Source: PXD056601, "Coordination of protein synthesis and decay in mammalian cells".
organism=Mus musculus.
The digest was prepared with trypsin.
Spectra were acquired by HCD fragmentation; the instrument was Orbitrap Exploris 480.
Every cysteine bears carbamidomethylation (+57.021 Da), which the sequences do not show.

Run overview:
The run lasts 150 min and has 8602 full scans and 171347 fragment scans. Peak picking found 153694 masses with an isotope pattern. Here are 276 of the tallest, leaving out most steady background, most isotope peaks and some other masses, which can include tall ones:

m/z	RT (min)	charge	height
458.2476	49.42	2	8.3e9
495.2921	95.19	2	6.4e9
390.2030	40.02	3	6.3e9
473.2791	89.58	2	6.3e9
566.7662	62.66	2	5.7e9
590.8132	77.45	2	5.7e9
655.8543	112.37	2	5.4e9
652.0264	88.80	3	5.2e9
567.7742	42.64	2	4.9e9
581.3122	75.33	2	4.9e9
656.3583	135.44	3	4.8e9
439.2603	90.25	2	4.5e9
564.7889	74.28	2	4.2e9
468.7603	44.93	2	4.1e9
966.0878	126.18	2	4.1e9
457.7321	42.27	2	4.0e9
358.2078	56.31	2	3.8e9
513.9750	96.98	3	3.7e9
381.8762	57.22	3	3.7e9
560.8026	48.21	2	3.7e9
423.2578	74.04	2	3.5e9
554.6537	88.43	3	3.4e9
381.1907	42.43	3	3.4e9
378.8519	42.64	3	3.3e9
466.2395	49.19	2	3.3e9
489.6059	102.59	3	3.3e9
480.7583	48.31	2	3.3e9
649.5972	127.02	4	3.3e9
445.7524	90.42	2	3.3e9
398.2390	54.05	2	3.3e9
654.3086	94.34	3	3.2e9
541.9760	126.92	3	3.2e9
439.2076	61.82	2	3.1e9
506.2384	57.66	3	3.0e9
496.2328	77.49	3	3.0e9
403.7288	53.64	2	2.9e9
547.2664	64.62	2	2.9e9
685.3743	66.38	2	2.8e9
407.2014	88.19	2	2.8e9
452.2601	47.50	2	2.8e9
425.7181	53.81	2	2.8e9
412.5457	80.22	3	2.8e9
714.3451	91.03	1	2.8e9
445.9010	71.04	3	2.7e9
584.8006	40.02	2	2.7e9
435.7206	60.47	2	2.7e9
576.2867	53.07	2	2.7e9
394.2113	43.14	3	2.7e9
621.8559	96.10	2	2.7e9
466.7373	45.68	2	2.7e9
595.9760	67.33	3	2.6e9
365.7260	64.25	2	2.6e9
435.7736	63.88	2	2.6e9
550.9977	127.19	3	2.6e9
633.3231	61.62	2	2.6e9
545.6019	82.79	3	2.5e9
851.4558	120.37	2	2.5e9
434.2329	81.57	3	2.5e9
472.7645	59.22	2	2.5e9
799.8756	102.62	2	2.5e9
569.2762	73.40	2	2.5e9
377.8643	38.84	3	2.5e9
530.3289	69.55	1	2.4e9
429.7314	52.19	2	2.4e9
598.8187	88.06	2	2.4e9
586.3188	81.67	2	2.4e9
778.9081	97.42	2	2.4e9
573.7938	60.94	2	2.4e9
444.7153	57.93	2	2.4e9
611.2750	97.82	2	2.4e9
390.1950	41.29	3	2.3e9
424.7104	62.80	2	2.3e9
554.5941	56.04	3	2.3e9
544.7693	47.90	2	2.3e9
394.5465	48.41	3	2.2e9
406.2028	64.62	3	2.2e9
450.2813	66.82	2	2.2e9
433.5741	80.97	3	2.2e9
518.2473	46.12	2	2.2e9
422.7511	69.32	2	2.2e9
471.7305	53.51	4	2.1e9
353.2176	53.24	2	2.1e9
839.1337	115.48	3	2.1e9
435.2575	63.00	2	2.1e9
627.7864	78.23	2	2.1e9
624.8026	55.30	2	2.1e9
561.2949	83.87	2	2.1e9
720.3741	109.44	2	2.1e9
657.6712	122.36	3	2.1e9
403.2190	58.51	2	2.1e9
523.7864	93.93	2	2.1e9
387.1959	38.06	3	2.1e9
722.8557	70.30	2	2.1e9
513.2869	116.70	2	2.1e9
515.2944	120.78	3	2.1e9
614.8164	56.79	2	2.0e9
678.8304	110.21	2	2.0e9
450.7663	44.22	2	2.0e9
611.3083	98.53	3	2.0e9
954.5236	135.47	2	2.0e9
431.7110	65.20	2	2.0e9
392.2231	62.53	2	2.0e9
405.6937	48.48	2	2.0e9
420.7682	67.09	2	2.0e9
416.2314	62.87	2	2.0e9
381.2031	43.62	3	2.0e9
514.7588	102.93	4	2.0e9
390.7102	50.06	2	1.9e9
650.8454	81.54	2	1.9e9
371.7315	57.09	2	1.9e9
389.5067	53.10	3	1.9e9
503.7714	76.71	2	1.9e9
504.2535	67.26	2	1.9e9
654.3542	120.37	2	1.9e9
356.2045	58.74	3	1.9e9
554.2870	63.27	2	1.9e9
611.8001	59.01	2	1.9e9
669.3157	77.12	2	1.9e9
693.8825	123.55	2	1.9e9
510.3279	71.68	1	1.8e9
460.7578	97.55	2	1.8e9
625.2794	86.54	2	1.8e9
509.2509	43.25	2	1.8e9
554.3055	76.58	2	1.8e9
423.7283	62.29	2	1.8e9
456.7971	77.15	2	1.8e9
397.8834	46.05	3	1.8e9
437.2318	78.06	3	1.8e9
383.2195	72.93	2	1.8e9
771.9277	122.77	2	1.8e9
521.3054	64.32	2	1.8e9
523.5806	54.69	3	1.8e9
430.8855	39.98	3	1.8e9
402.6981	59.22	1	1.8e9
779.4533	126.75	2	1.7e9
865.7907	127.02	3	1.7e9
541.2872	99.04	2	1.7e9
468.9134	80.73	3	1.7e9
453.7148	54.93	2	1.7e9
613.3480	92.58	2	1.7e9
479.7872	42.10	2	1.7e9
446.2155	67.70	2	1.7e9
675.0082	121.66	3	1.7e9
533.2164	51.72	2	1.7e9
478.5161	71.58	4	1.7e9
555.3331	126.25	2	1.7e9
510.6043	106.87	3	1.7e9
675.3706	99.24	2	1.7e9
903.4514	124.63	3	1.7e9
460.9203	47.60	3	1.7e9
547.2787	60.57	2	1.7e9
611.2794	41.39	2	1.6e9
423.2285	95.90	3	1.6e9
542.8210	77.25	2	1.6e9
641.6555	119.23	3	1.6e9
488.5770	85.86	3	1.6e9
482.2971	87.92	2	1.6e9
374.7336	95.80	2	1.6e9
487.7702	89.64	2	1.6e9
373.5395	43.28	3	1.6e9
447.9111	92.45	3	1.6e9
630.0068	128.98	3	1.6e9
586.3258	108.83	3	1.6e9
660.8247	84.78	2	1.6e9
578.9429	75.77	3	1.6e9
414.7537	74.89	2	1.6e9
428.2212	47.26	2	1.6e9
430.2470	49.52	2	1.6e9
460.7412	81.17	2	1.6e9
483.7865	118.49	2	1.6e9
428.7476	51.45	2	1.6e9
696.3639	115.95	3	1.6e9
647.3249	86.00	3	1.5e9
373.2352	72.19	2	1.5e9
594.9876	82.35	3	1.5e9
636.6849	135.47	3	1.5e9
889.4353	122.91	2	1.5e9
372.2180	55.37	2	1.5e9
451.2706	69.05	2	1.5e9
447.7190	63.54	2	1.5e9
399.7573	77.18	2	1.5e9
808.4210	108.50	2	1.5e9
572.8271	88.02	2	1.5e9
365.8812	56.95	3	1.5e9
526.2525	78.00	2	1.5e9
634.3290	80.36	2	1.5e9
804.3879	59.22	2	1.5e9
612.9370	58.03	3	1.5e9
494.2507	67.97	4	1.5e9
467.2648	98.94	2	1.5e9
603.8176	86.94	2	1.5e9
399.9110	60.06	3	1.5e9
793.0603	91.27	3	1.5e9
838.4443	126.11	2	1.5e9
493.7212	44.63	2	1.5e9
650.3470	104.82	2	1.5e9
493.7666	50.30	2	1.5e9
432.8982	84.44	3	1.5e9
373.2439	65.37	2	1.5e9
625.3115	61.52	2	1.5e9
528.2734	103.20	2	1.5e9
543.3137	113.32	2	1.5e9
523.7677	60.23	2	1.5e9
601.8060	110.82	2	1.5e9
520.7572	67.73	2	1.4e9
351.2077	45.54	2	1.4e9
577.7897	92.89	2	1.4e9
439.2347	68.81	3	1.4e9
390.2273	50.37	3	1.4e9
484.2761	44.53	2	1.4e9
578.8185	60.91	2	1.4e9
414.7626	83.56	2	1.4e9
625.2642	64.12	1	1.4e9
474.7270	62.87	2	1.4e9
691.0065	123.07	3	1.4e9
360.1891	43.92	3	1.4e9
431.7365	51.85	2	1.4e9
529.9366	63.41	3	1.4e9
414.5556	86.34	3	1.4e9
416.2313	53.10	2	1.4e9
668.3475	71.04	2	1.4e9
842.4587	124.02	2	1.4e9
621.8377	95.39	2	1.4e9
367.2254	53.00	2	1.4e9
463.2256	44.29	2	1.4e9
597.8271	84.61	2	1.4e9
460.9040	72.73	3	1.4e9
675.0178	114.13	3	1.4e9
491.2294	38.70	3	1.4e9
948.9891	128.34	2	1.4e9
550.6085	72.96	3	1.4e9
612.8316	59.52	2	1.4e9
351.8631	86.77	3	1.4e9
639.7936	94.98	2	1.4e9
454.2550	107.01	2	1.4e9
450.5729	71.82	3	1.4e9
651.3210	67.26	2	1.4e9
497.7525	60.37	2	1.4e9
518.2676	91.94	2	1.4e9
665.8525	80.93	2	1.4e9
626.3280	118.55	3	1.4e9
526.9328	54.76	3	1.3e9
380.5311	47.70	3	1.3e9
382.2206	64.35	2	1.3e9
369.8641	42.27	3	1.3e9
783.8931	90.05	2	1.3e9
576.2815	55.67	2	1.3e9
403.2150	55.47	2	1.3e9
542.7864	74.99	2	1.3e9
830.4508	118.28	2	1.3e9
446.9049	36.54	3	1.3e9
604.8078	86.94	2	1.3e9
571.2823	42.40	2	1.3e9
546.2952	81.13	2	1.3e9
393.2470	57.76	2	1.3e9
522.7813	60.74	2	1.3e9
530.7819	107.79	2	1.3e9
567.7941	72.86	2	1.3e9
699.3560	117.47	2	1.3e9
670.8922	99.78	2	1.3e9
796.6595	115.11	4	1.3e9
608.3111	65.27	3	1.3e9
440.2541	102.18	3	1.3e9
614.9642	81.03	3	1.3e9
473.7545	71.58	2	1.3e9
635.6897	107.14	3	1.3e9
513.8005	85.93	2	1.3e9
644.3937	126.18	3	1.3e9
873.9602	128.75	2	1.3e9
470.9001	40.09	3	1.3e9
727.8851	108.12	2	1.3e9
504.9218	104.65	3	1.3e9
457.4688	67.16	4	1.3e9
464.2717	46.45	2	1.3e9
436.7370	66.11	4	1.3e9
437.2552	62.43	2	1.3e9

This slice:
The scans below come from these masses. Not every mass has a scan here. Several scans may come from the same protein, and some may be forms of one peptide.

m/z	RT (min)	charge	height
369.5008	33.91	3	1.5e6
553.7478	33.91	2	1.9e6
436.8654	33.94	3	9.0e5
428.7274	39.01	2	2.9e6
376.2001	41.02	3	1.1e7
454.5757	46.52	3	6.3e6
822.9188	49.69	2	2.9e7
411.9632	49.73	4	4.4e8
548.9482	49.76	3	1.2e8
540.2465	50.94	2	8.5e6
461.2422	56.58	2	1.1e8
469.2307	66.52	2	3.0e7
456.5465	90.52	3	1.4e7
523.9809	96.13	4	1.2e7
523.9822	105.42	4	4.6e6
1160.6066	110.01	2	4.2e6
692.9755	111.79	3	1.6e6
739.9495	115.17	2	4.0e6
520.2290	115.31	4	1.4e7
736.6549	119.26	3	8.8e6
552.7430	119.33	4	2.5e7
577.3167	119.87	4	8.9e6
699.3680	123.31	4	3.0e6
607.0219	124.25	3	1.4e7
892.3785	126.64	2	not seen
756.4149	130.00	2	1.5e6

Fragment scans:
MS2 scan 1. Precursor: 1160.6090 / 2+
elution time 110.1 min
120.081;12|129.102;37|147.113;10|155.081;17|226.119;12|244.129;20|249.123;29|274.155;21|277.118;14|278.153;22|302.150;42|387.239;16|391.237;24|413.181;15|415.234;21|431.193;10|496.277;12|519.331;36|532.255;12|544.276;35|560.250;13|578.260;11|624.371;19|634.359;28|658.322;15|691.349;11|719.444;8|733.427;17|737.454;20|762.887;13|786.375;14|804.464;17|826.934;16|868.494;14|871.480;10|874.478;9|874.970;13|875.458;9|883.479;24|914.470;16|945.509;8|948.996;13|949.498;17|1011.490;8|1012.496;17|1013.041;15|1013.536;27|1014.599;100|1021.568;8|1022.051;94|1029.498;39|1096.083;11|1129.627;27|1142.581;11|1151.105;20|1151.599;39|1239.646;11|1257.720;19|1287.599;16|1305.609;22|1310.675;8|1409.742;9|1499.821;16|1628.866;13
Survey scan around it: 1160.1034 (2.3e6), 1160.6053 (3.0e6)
Peak annotations:
- immonium F, 120.081
- y1-H2O, 129.102
- y1, 147.113
- PG internal, 155.081
- KD internal, 244.129
- a2, 249.123
- b2, 277.118
- y2, 278.153
- FPG internal, 302.150
- y3, 391.237
- b4-H2O, 413.181
- PGFL internal, 415.234
- b4, 431.193
- PLAVD internal, 496.277
- y4, 519.331
- PGFLE internal, 544.276
- b5-H2O, 560.250
- b5, 578.260
- PLAVDK internal, 624.371
- y5, 634.359
- PGFLEN internal, 658.322
- b6, 691.349
- y6, 733.427
- y7, 804.464
- y15 2+, 871.480
- y18-H2O 2+, 1013.041
- y18-NH3 2+, 1013.536
- y9, 1014.599
- y18 2+, 1022.051
- y10, 1129.627
- precursor-H2O 2+, 1151.105
- precursor-NH3 2+, 1151.599
- y11, 1257.720
- b11-H2O, 1287.599
- b11, 1305.609
- y13, 1499.821
- y14, 1628.866
Call: EFPGFLENQKDPLAVDKIMK selected as M+1
Reliability: high, 99%
Next best: none

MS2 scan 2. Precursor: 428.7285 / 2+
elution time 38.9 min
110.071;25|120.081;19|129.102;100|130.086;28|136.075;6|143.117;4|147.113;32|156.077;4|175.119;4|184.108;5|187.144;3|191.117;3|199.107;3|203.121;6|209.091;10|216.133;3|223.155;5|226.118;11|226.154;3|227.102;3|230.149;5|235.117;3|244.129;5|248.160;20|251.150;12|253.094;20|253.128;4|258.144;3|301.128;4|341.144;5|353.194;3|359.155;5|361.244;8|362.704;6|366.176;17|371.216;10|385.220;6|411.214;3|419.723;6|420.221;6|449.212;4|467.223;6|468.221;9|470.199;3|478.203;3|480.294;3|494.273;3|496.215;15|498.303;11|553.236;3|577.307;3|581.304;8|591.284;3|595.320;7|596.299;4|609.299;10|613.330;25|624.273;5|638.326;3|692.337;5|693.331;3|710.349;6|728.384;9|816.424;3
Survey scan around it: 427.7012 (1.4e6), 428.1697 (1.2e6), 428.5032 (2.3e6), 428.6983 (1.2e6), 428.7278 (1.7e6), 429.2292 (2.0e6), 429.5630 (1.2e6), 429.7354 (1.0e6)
Peak annotations:
- immonium H, 110.071
- y1-H2O, 129.102
- y1-NH3, 130.086
- y1, 147.113
- a2, 216.133
- HL-CO internal, 223.155
- b2-H2O, 226.118
- b2-NH3, 227.102
- y2-H2O, 230.149
- b2, 244.129
- y2, 248.160
- HL internal, 251.150
- DH internal, 253.094
- b3-H2O, 341.144
- b3, 359.155
- y3, 361.244
- y6-NH3 2+, 362.704
- DHL internal, 366.176
- y6 2+, 371.216
- precursor-H2O 2+, 419.723
- precursor-NH3 2+, 420.221
- DHLT internal, 467.223
- a4, 468.221
- b4-H2O, 478.203
- y4-H2O, 480.294
- KDHL internal, 494.273
- b4, 496.215
- y4, 498.303
- a5, 581.304
- b5-H2O, 591.284
- y5-H2O, 595.320
- y5-NH3, 596.299
- b5, 609.299
- y5, 613.330
- b6-H2O, 692.337
- b6, 710.349
Call: DKDHLTK
Reliability: high, 99%
Next best: none

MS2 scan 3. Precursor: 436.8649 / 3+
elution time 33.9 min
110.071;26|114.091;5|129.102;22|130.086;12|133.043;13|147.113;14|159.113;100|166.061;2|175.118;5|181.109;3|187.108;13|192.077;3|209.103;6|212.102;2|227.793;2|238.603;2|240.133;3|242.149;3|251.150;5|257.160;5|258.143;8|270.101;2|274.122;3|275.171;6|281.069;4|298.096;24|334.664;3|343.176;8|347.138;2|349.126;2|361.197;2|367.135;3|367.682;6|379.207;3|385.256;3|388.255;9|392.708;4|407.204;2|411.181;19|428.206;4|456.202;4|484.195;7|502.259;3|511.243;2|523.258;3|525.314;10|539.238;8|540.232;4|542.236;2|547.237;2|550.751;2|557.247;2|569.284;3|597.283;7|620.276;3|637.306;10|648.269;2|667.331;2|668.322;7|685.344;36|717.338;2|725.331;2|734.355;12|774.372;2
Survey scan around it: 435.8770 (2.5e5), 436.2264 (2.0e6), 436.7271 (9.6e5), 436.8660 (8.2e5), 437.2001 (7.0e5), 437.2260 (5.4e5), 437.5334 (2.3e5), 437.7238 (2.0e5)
Peak annotations:
- immonium H, 110.071
- y1, 175.118
- a2, 181.109
- b2, 209.103
- y6 2+, 367.682
- y4, 523.258
- y9-NH3 2+, 542.236
- y9 2+, 550.751
- y5-NH3, 620.276
- y5, 637.306
- y6, 734.355
Call: AHNDHPNNFSR
Reliability: high, 99%
Next best: none
Probable second peptide in the scan: SVCHLQK (2+, m/z 436.23): y1 147.113, b2 187.108, y2 275.171, b3 347.138, y3 388.255, b4 484.195, y4 525.314, b5 597.283, y5 685.344

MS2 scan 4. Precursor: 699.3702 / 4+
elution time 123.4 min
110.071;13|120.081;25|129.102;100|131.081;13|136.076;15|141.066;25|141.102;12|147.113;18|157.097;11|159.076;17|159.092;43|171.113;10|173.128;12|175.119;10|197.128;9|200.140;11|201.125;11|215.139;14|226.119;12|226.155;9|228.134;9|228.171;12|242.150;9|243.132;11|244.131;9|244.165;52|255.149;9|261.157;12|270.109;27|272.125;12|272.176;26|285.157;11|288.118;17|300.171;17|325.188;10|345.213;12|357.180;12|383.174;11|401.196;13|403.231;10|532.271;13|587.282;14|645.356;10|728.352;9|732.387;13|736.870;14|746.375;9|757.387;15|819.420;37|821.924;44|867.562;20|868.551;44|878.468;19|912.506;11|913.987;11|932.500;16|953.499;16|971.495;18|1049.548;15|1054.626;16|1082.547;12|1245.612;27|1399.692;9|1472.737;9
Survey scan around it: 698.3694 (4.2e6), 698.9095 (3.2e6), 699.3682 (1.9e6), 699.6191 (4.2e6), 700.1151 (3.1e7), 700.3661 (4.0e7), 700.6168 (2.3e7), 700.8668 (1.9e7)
Peak annotations:
- y1-H2O, 129.102
- y2 2+, 131.081
- immonium Y, 136.076
- y1, 147.113
- b2, 228.171
- y2-NH3, 244.131
- y2, 261.157
- y4, 403.231
- y5, 532.271
- y6, 645.356
- y7, 732.387
- y8, 819.420
- y9, 932.500
Call: VKPYTVEMSKEELQSLISSLEAANK
Reliability: fairly high, 90%
Next best: none

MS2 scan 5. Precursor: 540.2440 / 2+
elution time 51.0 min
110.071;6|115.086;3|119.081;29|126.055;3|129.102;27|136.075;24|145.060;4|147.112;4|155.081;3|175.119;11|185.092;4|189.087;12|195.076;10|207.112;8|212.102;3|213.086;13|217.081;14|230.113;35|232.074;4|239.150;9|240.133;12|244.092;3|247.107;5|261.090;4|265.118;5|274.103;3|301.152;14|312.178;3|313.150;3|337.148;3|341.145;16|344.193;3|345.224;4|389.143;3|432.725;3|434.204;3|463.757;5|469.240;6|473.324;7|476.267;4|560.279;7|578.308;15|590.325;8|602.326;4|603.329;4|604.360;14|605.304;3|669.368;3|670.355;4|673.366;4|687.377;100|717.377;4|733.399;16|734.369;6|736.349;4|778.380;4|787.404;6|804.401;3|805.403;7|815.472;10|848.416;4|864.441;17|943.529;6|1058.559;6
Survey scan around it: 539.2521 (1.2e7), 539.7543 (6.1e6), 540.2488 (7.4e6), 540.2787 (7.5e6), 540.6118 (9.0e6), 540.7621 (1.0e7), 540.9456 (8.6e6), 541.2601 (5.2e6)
Peak annotations:
- y1-H2O, 129.102
- y1, 147.112
- b2, 232.074
- y7, 717.377
- y8, 848.416
Call: ACMAVEEAAK
Reliability: fairly high, 90%
Next best: none
Probable second peptide in the scan: TQAYPDQKPGTSGLR (3+, m/z 540.28): y1 175.119, b2 230.113, b3 301.152, y3 345.224, y6 590.325, y7 687.377, y8 815.472, y9 943.529, y10 1058.559

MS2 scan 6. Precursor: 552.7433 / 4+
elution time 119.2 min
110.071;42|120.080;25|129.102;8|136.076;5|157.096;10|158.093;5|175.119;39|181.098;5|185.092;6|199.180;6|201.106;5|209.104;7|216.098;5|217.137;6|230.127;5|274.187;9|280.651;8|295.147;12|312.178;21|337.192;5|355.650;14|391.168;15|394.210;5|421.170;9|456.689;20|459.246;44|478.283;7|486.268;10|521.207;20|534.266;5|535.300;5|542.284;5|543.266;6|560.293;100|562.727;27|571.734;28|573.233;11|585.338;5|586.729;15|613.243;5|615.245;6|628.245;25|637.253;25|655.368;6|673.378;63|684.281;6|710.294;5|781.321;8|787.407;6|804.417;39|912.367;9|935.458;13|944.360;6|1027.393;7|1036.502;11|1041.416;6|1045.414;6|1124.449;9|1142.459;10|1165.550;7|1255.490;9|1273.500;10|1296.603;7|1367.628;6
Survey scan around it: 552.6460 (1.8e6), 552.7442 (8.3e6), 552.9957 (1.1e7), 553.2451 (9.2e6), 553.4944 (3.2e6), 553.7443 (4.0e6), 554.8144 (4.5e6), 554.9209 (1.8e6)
Peak annotations:
- immonium H, 110.071
- immonium F, 120.080
- PS-CO internal, 157.096
- y1-NH3, 158.093
- y1, 175.119
- PS internal, 185.092
- a2, 201.106
- HA internal, 209.104
- SQ internal, 216.098
- y3 2+, 230.127
- y4 2+, 280.651
- y2-NH3, 295.147
- y2, 312.178
- y5 2+, 337.192
- b7 2+, 421.170
- b8 2+, 456.689
- y3, 459.246
- y4-H2O, 542.284
- y4-NH3, 543.266
- y4, 560.293
- PSQME internal, 573.233
- b10 2+, 586.729
- b11-H2O 2+, 628.245
- b11 2+, 637.253
- y5-H2O, 655.368
- y5, 673.378
- PSQMEH internal, 710.294
- y6, 804.417
- b8, 912.367
- y7, 935.458
- y8, 1036.502
- y9, 1165.550
- b11-H2O, 1255.490
- b11, 1273.500
- y11, 1367.628
Call: MPSQMEHAMETMMLTFHR
Reliability: high, 98%
Next best: none

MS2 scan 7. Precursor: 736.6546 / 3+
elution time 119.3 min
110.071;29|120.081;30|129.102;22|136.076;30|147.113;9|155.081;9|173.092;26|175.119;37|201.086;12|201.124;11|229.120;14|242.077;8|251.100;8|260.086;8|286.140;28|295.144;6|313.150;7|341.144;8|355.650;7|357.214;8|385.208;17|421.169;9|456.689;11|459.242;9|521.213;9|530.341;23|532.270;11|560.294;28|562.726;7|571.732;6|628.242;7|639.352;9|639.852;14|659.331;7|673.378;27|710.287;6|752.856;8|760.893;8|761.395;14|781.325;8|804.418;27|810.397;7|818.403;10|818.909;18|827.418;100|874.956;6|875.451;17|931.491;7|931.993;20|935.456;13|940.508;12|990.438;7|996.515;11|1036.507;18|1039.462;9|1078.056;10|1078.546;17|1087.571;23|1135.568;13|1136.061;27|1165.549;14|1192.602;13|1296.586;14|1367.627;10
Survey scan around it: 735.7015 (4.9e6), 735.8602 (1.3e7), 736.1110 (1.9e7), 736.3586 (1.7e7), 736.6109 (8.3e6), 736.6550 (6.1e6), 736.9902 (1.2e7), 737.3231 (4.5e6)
The same neutral mass as scan 6, at another charge and at about the same time. Shared peaks include scan 6's y3, y4, y5, y6, y7, y8, y9 and y11.
Peak annotations:
- immonium H, 110.071
- immonium F, 120.081
- y1, 175.119
- PSQ internal, 313.150
- b7 2+, 421.169
- b8 2+, 456.689
- y3, 459.242
- y4, 560.294
- y5, 673.378
- y6, 804.418
- y7, 935.456
- y16 2+, 990.438
- y8, 1036.507
- y9, 1165.549
- y10, 1296.586
- y11, 1367.627
Call: MPSQMEHAMETMMLTFHR
Reliability: high, 99%
Next best: none

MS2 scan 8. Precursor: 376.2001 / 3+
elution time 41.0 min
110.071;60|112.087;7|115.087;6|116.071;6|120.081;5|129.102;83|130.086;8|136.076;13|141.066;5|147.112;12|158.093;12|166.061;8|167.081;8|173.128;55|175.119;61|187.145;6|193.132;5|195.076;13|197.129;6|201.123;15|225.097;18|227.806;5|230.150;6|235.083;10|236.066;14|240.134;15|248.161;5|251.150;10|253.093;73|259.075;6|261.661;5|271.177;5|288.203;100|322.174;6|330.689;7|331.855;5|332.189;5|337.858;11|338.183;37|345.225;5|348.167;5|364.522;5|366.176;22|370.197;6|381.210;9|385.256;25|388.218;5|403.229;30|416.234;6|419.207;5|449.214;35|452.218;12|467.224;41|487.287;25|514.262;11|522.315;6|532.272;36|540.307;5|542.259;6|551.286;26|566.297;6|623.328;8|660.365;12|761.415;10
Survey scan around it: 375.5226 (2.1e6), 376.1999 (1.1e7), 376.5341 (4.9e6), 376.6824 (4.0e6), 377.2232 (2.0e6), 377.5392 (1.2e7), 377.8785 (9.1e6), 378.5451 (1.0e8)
Peak annotations:
- immonium H, 110.071
- immonium R-NH3, 112.087
- y1-NH3, 158.093
- y1, 175.119
- a2, 225.097
- TK internal, 230.150
- b2-H2O, 235.083
- HL internal, 251.150
- b2, 253.093
- y2-NH3, 271.177
- y2, 288.203
- y5-NH3 2+, 322.174
- y5 2+, 330.689
- y8 3+, 337.858
- a3, 338.183
- b3-H2O, 348.167
- b3, 366.176
- precursor-H2O 3+, 370.197
- y6 2+, 381.210
- y3, 403.229
- b4-H2O, 449.214
- b4, 467.224
- y4-H2O, 514.262
- y4, 532.272
- y5, 660.365
- y6, 761.415
Call: DHLTKEDLR
Reliability: high, 99%
Next best: none

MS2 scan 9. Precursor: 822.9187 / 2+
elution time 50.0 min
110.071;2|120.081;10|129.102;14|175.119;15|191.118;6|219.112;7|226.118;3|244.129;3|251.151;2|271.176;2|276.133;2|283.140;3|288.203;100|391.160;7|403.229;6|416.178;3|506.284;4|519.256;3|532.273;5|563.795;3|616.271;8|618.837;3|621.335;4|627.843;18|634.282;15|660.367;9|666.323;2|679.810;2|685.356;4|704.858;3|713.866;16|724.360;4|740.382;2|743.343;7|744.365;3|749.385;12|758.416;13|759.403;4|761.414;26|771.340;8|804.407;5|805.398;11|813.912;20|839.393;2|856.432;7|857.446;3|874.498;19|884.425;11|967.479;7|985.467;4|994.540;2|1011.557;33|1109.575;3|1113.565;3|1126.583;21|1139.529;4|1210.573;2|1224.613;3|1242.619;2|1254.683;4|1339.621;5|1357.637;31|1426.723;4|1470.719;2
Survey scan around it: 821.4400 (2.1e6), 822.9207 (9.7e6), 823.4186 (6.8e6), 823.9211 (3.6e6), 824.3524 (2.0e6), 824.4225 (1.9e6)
Against scan 8, the neutral mass is about 518.24 Da heavier. Shared peaks include that scan's y1, y2, y3, y4, y5 and y6. Shifted by that mass: that scan's b2 to 771.340 (b7 here), b3 to 884.425 (b8 here), b4 to 985.467 (b9 here).
Peak annotations:
- immonium H, 110.071
- immonium F, 120.081
- y1, 175.119
- a2, 191.118
- b2, 219.112
- DK internal, 244.129
- HL internal, 251.151
- y2-NH3, 271.176
- b3, 276.133
- y2, 288.203
- b4, 391.160
- y3, 403.229
- GDKD internal, 416.178
- y8 2+, 506.284
- b5, 519.256
- y4, 532.273
- y9 2+, 563.795
- b6-H2O, 616.271
- y10-H2O 2+, 618.837
- y10 2+, 627.843
- b6, 634.282
- y5, 660.367
- y11 2+, 685.356
- y12-H2O 2+, 704.858
- y12 2+, 713.866
- y13-H2O 2+, 740.382
- a7, 743.343
- y13 2+, 749.385
- y6, 761.414
- b7, 771.340
- precursor-H2O 2+, 813.912
- a8, 856.432
- y7, 874.498
- b8, 884.425
- b9, 985.467
- y8, 1011.557
- b10, 1113.565
- y9, 1126.583
- b11, 1242.619
- y10, 1254.683
- b12-H2O, 1339.621
- b12, 1357.637
- y12, 1426.723
- b13, 1470.719
Call: FAGDKDHLTKEDLR
Reliability: high, 99%
Next best: none

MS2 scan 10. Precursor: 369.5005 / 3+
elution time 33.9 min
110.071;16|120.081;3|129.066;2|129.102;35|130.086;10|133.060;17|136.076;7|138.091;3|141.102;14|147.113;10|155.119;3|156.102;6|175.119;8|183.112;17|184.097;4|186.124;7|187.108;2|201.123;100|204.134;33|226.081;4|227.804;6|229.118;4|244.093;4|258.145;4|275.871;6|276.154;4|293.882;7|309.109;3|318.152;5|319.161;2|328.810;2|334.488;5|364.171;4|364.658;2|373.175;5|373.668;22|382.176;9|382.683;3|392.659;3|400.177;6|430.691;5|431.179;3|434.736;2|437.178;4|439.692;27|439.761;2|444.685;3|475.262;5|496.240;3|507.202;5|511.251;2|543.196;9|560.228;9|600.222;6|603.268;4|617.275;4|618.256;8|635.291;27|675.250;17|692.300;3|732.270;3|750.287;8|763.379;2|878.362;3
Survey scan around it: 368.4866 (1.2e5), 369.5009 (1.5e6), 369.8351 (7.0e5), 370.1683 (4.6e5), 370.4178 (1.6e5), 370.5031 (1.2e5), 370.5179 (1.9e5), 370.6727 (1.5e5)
Peak annotations:
- y1-H2O, 129.102
- y1-NH3, 130.086
- y1, 147.113
- y2-H2O, 186.124
- y2-NH3, 187.108
- a2, 201.123
- y2, 204.134
- b2, 229.118
- DQ internal, 244.093
- y5 2+, 318.152
- y3, 319.161
- y6-H2O 2+, 373.175
- y6-NH3 2+, 373.668
- y6 2+, 382.176
- y7-H2O 2+, 430.691
- y7-NH3 2+, 431.179
- y7 2+, 439.692
- y4, 475.262
- DQCR internal, 560.228
- y5-H2O, 617.275
- y5, 635.291
Call: DLDQCRDGK
Reliability: high, 99%
Next best: none

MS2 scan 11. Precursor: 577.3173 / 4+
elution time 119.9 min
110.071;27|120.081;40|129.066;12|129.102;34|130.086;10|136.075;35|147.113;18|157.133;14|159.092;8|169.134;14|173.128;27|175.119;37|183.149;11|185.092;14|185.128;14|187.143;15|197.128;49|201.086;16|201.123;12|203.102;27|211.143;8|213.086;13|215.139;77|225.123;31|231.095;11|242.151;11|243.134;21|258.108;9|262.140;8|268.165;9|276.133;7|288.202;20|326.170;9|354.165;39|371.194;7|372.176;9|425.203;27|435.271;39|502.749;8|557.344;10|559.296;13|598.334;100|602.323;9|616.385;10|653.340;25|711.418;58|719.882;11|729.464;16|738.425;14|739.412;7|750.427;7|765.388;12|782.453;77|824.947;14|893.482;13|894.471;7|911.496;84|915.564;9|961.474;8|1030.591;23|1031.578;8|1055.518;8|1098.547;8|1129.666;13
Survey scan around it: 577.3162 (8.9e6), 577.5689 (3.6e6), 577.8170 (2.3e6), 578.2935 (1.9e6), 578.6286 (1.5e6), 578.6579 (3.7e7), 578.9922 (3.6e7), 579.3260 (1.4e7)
Peak annotations:
- immonium H, 110.071
- y1-H2O, 129.102
- y1-NH3, 130.086
- y1, 147.113
- a2, 157.133
- b2, 185.128
- y2, 262.140
- b3-H2O, 268.165
- y12 2+, 719.882
- y14 2+, 824.947
- y8, 961.474
- y9, 1098.547
Call: IATLQMPLLNLHLDVKEDDK
Reliability: fairly high, 90%
Next best: none

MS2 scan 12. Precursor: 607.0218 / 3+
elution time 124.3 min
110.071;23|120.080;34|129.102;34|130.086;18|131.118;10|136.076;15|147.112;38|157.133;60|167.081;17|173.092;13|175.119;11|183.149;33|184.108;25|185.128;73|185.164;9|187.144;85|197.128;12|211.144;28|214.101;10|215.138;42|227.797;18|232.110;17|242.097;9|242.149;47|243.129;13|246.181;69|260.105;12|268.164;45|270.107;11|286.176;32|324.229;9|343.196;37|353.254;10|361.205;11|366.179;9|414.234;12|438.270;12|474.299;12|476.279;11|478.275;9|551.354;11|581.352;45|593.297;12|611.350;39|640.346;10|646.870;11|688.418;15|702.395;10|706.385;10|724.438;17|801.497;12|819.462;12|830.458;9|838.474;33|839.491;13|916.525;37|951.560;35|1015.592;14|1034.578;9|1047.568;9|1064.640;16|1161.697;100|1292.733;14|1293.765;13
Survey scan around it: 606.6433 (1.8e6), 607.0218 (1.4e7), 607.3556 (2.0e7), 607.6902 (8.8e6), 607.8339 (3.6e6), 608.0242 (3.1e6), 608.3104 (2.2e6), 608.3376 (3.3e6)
Compared with scan 11, this peptide measures about 487.20 Da lighter. Recurring here: that scan's b2 and y1. Moved by the same mass, divided by the ion's charge: scan 11's y9 to 611.350 (y5 here), y12 2+ to 476.279 (y8 2+ here), y14 2+ to 581.352 (y10 2+ here).
Peak annotations:
- immonium H, 110.071
- y1-H2O, 129.102
- y1-NH3, 130.086
- y1, 147.112
- a2, 157.133
- AT internal, 173.092
- PL-CO internal, 183.149
- b2, 185.128
- TL-CO internal, 187.144
- TL-H2O internal, 197.128
- PL internal, 211.144
- TL internal, 215.138
- QM-CO internal, 232.110
- LQ internal, 242.149
- y2, 246.181
- QM internal, 260.105
- b3-H2O, 268.164
- b3, 286.176
- PLL internal, 324.229
- y3-H2O, 343.196
- y3, 361.205
- HLD internal, 366.179
- ATLQ internal, 414.234
- PLLN internal, 438.270
- y4, 474.299
- y8 2+, 476.279
- LNLH internal, 478.275
- PLLNL internal, 551.354
- y10 2+, 581.352
- y5, 611.350
- b6-H2O, 640.346
- y11 2+, 646.870
- y12-NH3 2+, 702.395
- y6, 724.438
- y7, 838.474
- y8, 951.560
- y9, 1064.640
- y10, 1161.697
- y11, 1292.733
Call: IATLQMPLLNLHLDVK
Reliability: high, 99%
Next best: none

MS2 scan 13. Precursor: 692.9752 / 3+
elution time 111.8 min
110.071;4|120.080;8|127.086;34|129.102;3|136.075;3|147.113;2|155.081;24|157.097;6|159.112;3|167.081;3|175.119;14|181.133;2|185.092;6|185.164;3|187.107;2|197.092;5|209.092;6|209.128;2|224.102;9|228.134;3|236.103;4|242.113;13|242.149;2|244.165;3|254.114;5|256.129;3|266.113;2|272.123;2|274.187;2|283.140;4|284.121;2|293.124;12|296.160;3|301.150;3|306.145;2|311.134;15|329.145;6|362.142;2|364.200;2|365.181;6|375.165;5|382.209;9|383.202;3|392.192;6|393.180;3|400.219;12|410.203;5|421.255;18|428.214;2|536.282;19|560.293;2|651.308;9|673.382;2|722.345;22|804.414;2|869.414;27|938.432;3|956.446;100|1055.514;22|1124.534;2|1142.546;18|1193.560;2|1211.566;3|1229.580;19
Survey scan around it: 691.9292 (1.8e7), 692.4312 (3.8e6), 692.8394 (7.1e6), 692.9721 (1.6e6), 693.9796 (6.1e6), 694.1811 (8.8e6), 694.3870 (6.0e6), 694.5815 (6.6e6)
Relative to scan 7, this peptide measures about 131.04 Da lighter. Shared peaks include scan 7's y1, y4, y5 and y6.
Peak annotations:
- immonium H, 110.071
- immonium F, 120.080
- a2, 157.097
- b2-H2O, 167.081
- y1, 175.119
- b2, 185.092
- y4, 560.293
- y5, 673.382
- y6, 804.414
Call: PSQMEHAMETMMLTFHR
Reliability: fairly high, 90%
Next best: none

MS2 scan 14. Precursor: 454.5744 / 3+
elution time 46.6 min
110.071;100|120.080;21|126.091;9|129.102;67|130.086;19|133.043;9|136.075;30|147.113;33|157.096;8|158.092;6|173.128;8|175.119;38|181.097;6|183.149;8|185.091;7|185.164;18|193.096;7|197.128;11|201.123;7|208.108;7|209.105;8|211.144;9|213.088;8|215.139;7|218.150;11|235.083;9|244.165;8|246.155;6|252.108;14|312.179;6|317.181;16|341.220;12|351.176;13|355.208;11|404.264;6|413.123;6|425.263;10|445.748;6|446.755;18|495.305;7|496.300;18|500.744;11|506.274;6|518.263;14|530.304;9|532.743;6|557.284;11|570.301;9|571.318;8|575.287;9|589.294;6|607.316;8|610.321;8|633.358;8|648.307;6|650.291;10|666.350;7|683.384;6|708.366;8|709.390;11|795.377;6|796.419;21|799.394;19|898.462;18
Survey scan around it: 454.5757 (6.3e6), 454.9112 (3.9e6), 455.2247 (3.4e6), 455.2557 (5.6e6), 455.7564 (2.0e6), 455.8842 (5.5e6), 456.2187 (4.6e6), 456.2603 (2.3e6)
Peak annotations:
- immonium H, 110.071
- y1-H2O, 129.102
- y1-NH3, 130.086
- y1, 147.113
- a2, 185.164
- y2-NH3, 201.123
- y2, 218.150
- VNH internal, 351.176
- y3, 355.208
- y9 2+, 518.263
- y10 2+, 575.287
- y6-H2O, 666.350
- y7, 799.394
- y8, 898.462
Call: IVNHVDESLHAK
Reliability: fairly high, 90%
Next best: none

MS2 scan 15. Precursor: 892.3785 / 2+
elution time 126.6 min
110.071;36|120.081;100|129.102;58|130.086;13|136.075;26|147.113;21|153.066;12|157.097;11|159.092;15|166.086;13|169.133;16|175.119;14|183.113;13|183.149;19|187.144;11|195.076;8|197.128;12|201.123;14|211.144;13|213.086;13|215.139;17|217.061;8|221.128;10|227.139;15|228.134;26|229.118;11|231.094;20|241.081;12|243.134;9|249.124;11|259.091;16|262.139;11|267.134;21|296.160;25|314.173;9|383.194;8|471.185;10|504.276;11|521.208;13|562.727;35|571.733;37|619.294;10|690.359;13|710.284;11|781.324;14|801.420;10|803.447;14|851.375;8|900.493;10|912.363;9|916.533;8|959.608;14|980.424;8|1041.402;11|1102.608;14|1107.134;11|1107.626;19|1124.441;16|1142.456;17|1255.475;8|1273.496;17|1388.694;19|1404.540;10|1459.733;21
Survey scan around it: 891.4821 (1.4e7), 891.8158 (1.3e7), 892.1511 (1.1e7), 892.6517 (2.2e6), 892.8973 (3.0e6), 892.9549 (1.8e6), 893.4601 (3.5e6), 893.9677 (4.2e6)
Peak annotations:
- immonium H, 110.071
- immonium F, 120.081
- a2, 157.097
- y1, 166.086
- y2-H2O, 249.124
- y2, 267.134
- b9 2+, 521.208
- b10-H2O 2+, 562.727
- b10 2+, 571.733
- b6, 710.284
- b7, 781.324
- b8, 912.363
- b9, 1041.402
- b10-H2O, 1124.441
- b10, 1142.456
- b11-H2O, 1255.475
- b11, 1273.496
- b12, 1404.540
Call: PSQMEHAMETMMLTF
Reliability: high, 99%
Next best: none

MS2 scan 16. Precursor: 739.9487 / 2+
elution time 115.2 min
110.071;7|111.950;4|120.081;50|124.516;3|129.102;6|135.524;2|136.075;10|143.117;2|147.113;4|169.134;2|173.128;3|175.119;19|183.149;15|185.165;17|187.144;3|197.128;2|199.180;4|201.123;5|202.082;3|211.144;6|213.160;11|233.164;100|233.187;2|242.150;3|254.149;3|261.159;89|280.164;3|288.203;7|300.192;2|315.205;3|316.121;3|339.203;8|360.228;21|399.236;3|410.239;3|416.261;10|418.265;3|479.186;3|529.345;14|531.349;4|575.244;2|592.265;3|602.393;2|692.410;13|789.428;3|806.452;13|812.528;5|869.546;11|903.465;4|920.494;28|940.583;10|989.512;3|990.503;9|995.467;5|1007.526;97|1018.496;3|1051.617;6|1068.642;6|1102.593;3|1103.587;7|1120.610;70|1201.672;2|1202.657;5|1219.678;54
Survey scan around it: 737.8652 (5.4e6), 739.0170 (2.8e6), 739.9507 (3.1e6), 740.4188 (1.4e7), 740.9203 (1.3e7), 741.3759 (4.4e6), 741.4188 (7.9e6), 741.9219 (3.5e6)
Peak annotations:
- y1-H2O, 129.102
- y1, 147.113
- a2, 173.128
- b2, 201.123
- b3-H2O, 280.164
- y4, 418.265
- y5, 531.349
- y6, 602.393
- y8, 812.528
- y9, 869.546
- y10, 940.583
- y11-NH3, 1051.617
- y11, 1068.642
Call: LSPIQAGPLALGTLK
Reliability: fairly high, 90%
Next best: none

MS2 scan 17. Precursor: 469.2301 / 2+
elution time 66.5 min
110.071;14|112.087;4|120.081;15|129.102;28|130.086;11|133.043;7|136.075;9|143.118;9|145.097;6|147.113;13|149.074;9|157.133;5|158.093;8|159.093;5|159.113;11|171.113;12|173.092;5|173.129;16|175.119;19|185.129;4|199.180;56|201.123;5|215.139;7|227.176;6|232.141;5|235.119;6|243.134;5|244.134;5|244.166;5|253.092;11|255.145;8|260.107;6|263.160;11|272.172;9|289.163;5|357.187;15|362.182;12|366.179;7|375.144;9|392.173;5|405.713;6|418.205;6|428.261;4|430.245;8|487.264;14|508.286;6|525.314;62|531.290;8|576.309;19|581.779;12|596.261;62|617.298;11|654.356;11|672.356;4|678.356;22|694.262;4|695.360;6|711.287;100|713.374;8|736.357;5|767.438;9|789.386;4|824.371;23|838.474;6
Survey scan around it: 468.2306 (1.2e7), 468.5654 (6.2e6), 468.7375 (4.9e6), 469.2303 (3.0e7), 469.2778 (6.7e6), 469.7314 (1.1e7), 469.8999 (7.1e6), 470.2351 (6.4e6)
Peak annotations:
- immonium R-NH3, 112.087
- immonium F, 120.081
- immonium C(cam), 133.043
- y1-NH3, 158.093
- y1, 175.119
- a2, 199.180
- b2, 227.176
- y2, 232.141
- y3-NH3, 375.144
- y3, 392.173
- y5, 596.261
- y6-NH3, 694.262
- y6, 711.287
- y7, 824.371
Call: IIDGFCGR
Reliability: high, 99%
Next best: none
Probable second peptide in the scan: VAIEPGVPR (2+, m/z 469.28): b2 171.113, y2 272.172, y4 428.261, y5 525.314, y6 654.356, y7 767.438, y8 838.474

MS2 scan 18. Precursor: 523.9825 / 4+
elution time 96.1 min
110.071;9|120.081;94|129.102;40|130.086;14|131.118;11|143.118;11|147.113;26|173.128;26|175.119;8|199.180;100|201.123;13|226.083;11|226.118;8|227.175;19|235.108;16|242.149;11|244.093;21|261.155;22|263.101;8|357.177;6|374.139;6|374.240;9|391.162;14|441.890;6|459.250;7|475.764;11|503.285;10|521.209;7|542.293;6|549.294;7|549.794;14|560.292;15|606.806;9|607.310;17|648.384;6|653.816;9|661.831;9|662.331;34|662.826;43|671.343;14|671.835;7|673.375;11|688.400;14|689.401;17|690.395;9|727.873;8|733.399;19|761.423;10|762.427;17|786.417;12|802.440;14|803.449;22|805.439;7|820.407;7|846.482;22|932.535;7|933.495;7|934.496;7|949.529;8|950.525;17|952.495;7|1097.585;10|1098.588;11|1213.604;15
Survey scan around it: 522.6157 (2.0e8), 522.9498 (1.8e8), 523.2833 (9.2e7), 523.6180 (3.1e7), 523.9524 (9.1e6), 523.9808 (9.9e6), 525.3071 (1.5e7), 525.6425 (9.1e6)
Compared with scan 13, the neutral mass is about 16.00 Da heavier. Shared peaks include that scan's y1, y4 and y5. Shifted by that mass: that scan's y6 to 820.407.
Peak annotations:
- immonium H, 110.071
- immonium F, 120.081
- y1, 175.119
- b7 2+, 391.162
- y3, 459.250
- b9 2+, 521.209
- y4-H2O, 542.293
- y4, 560.292
- y5, 673.375
- y6, 820.407
Call: PSQMEHAMETMM(+15.99)LTFHR
Reliability: fairly high, 85%
Next best: PSQMEHAMETM(+15.99)MLTFHR (very low, 5%)

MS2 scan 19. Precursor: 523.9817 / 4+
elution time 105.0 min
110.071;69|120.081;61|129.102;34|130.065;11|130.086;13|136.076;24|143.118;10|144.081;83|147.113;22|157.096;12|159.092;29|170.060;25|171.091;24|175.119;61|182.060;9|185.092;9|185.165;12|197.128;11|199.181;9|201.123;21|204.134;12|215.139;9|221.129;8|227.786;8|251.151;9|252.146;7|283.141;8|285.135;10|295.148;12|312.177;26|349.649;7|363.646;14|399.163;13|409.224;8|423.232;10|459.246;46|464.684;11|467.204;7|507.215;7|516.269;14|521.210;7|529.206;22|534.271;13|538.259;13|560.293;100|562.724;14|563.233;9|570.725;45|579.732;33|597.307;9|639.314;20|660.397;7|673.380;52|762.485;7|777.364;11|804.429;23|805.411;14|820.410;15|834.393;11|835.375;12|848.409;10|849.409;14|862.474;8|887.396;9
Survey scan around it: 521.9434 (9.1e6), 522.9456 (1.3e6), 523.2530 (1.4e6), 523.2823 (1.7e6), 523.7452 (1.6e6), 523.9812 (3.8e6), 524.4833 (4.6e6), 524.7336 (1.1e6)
The same precursor as scan 18, but 9 min later. A modification may sit on another residue here, which would move the fragments between the two sites. Recurring here: scan 18's y1, y3, y4 and y5.
Peak annotations:
- immonium H, 110.071
- immonium F, 120.081
- a2, 157.096
- y1, 175.119
- b2, 185.092
- LT-H2O internal, 197.128
- LT internal, 215.139
- FH internal, 285.135
- y2-NH3, 295.148
- y2, 312.177
- b6 2+, 363.646
- b7 2+, 399.163
- y3, 459.246
- b8 2+, 464.684
- b9 2+, 529.206
- y4, 560.293
- b10-H2O 2+, 570.725
- b10 2+, 579.732
- y5, 673.380
- y6, 804.429
Call: PSQM(+15.99)EHAMETMMLTFHR
Reliability: fairly high, 95%
Next best: PSQMEHAM(+15.99)ETMMLTFHR (very low, 5%)

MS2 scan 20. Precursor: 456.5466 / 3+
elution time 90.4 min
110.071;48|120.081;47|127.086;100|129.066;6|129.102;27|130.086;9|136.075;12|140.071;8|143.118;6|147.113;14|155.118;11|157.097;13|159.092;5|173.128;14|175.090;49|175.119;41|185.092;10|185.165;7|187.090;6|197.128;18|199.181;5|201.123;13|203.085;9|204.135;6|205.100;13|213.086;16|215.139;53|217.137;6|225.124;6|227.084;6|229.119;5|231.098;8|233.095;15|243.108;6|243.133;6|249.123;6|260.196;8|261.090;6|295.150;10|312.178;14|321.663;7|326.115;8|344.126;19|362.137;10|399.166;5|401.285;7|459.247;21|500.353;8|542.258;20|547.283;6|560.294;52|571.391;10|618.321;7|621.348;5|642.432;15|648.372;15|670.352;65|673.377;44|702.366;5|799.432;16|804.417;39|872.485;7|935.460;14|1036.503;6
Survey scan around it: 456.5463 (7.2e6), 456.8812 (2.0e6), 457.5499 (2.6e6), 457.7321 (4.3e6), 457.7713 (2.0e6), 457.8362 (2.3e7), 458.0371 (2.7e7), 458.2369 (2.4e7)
Relative to scan 13, this peptide measures about 709.29 Da lighter. The peaks in common include scan 13's y1, y4, y5 and y6.
Peak annotations:
- immonium H, 110.071
- immonium F, 120.081
- a2, 175.090
- y1, 175.119
- b2, 203.085
- y2-NH3, 295.150
- y2, 312.178
- MET-H2O internal, 344.126
- MET internal, 362.137
- y3, 459.247
- y4, 560.294
- y5, 673.377
- y6, 804.417
- y7, 935.460
- y8, 1036.503
Call: AMETMMLTFHR
Reliability: high, 99%
Next best: none

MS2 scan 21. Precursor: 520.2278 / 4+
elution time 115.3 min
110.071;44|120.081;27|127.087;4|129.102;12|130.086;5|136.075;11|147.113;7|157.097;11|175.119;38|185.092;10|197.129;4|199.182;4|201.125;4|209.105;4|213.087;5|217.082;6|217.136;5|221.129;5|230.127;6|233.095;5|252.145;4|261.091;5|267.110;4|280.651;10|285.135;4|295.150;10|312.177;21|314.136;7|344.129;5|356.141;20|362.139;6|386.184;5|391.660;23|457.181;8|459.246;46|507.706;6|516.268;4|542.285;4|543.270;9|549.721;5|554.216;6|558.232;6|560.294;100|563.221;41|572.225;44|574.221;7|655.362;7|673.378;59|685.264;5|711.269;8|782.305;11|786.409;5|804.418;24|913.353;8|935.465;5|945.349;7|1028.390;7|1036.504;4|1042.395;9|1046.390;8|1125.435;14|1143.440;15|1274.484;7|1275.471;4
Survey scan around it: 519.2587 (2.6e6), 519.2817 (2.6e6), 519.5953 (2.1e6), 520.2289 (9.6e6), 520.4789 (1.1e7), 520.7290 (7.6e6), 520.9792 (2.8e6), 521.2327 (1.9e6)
Relative to scan 13, this peptide measures about 0.98 Da heavier. Shared peaks include that scan's b2, y1, y4, y5 and y6.
Peak annotations:
- immonium H, 110.071
- immonium F, 120.081
- a2, 157.097
- y1, 175.119
- b2, 185.092
- HA internal, 209.105
- SQ(+0.98) internal, 217.082
- y3 2+, 230.127
- TM internal, 233.095
- Q(+0.98)M internal, 261.091
- EH internal, 267.110
- y4 2+, 280.651
- FH internal, 285.135
- y2-NH3, 295.150
- y2, 312.177
- b3, 314.136
- MET-H2O internal, 344.129
- b6 2+, 356.141
- MET internal, 362.139
- TFH internal, 386.184
- b7 2+, 391.660
- b8 2+, 457.181
- y3, 459.246
- y4-H2O, 542.285
- y4-NH3, 543.270
- y4, 560.294
- b10-H2O 2+, 563.221
- b10 2+, 572.225
- b5, 574.221
- y5-H2O, 655.362
- y5, 673.378
- b6, 711.269
- y6-H2O, 786.409
- y6, 804.418
- b8, 913.353
- y7, 935.465
- y8, 1036.504
- b9, 1042.395
- b10-H2O, 1125.435
- b10, 1143.440
- b11, 1274.484
Call: PSQ(+0.98)MEHAMETMMLTFHR
Reliability: high, 98%
Next best: none

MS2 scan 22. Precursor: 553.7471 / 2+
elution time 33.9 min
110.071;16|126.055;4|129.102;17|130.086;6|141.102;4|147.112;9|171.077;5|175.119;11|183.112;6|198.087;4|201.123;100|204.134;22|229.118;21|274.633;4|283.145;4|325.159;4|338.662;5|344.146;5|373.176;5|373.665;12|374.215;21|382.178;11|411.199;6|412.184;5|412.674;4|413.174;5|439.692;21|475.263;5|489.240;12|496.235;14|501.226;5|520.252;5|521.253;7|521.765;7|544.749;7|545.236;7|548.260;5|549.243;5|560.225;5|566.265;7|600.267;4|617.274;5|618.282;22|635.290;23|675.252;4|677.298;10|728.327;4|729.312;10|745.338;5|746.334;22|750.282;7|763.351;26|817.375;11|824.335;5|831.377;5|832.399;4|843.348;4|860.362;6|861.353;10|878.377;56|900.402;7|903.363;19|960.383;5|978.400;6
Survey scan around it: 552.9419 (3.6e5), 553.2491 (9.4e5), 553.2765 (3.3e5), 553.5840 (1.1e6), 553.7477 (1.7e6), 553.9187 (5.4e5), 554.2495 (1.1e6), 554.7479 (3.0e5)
Same neutral mass as scan 10, at another charge and at about the same time. The peaks in common include scan 10's b2, y1, y2, y4, y5, y6 2+ and y7 2+.
Peak annotations:
- y1-H2O, 129.102
- y1-NH3, 130.086
- y1, 147.112
- a2, 201.123
- y2, 204.134
- b2, 229.118
- b3, 344.146
- y6-H2O 2+, 373.176
- y6-NH3 2+, 373.665
- y6 2+, 382.178
- y7 2+, 439.692
- y4, 475.263
- y8 2+, 496.235
- precursor-NH3 2+, 545.236
- DQCR internal, 560.225
- y5, 635.290
- y6-H2O, 745.338
- y6, 763.351
- y7-H2O, 860.362
- y7-NH3, 861.353
- y7, 878.377
- b7, 903.363
- b8, 960.383
Call: DLDQCRDGK
Reliability: high, 99%
Next best: none
Probable second peptide in the scan: QSVNHQM(+15.99)AQEDAQR (3+, m/z 553.25): y1 175.119, y3 374.215, y4 489.240, b5 566.265, y5 618.282, y7 817.375

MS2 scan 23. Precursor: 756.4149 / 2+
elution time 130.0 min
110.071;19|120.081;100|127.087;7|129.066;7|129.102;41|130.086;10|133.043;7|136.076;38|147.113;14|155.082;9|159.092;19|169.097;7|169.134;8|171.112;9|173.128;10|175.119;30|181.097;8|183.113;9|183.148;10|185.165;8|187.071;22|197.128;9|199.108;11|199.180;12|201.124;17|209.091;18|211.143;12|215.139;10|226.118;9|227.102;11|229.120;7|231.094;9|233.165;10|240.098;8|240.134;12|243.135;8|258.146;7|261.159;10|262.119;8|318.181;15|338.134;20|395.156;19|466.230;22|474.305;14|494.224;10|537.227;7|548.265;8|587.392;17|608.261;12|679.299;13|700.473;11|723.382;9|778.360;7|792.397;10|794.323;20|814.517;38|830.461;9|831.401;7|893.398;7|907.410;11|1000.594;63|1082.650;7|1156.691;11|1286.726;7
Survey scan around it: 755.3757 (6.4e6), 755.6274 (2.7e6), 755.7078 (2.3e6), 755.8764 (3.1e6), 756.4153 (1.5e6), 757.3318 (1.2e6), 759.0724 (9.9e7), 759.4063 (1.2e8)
Peak annotations:
- immonium W, 159.092
- y1, 175.119
- a2, 199.108
- b2-H2O, 209.091
- b2, 227.102
- b3-H2O, 338.134
- b4-H2O, 395.156
- y4, 474.305
- b5-H2O, 494.224
- y5, 587.392
- y6, 700.473
- y7, 814.517
- y8, 1000.594
- y9-NH3, 1082.650
- y10, 1156.691
Call: EPEGVWNLLSIVR
Reliability: high, 99%
Next best: none

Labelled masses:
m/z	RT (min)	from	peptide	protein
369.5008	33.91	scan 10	DLDQCRDGK	S100a10
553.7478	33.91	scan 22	DLDQCRDGK	S100a10
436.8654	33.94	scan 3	AHNDHPNNFSR	Zswim8
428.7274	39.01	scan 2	DKDHLTK	S100a10
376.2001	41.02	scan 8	DHLTKEDLR	S100a10
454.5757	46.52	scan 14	IVNHVDESLHAK	Brat1
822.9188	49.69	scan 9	FAGDKDHLTKEDLR	S100a10
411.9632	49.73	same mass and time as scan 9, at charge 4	FAGDKDHLTKEDLR	S100a10
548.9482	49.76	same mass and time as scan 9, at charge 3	FAGDKDHLTKEDLR	S100a10
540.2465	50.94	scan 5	ACMAVEEAAK	Zswim8
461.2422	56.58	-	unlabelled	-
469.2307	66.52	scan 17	IIDGFCGR	Commd8
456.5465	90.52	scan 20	AMETMMLTFHR	S100a10
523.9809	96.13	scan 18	PSQMEHAMETMM(+15.99)LTFHR (site uncertain)	S100a10
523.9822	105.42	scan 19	PSQM(+15.99)EHAMETMMLTFHR (site uncertain)	S100a10
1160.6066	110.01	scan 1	EFPGFLENQKDPLAVDKIMK selected as M+1	S100a10
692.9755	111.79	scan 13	PSQMEHAMETMMLTFHR	S100a10
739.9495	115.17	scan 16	LSPIQAGPLALGTLK	Brat1
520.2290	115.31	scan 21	PSQ(+0.98)MEHAMETMMLTFHR	S100a10
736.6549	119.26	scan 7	MPSQMEHAMETMMLTFHR	S100a10
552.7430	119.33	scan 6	MPSQMEHAMETMMLTFHR	S100a10
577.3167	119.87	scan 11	IATLQMPLLNLHLDVKEDDK	Commd8
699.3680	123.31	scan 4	VKPYTVEMSKEELQSLISSLEAANK	Commd8
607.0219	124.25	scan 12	IATLQMPLLNLHLDVK	Commd8
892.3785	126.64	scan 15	PSQMEHAMETMMLTF	S100a10
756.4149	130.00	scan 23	EPEGVWNLLSIVR	Zswim8

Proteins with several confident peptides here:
- Scans 1, 2, 6, 7, 8, 9, 10, 13, 15, 18, 19, 20, 21 and 22: 9 peptides of Protein S100-A10 (S100a10, P08207). These scans cover residues 1-32 and 38-66 of its 97 residues.
- Scans 3, 5 and 23: 3 peptides of Zinc finger SWIM domain-containing protein 8 (Zswim8, Q3UHH1). These scans cover residues 343-355, 1398-1407 and 1677-1687 of its 1832 residues.
- Scans 4, 11, 12 and 17: 4 peptides of COMM domain-containing protein 8 (Commd8, Q9CZG3). These scans cover residues 27-34 and 133-177 of its 183 residues.
- Scans 14 and 16: 2 peptides of Integrator complex assembly factor BRAT1 (Brat1, Q8C3R1). These scans cover residues 198-209 and 290-304 of its 822 residues.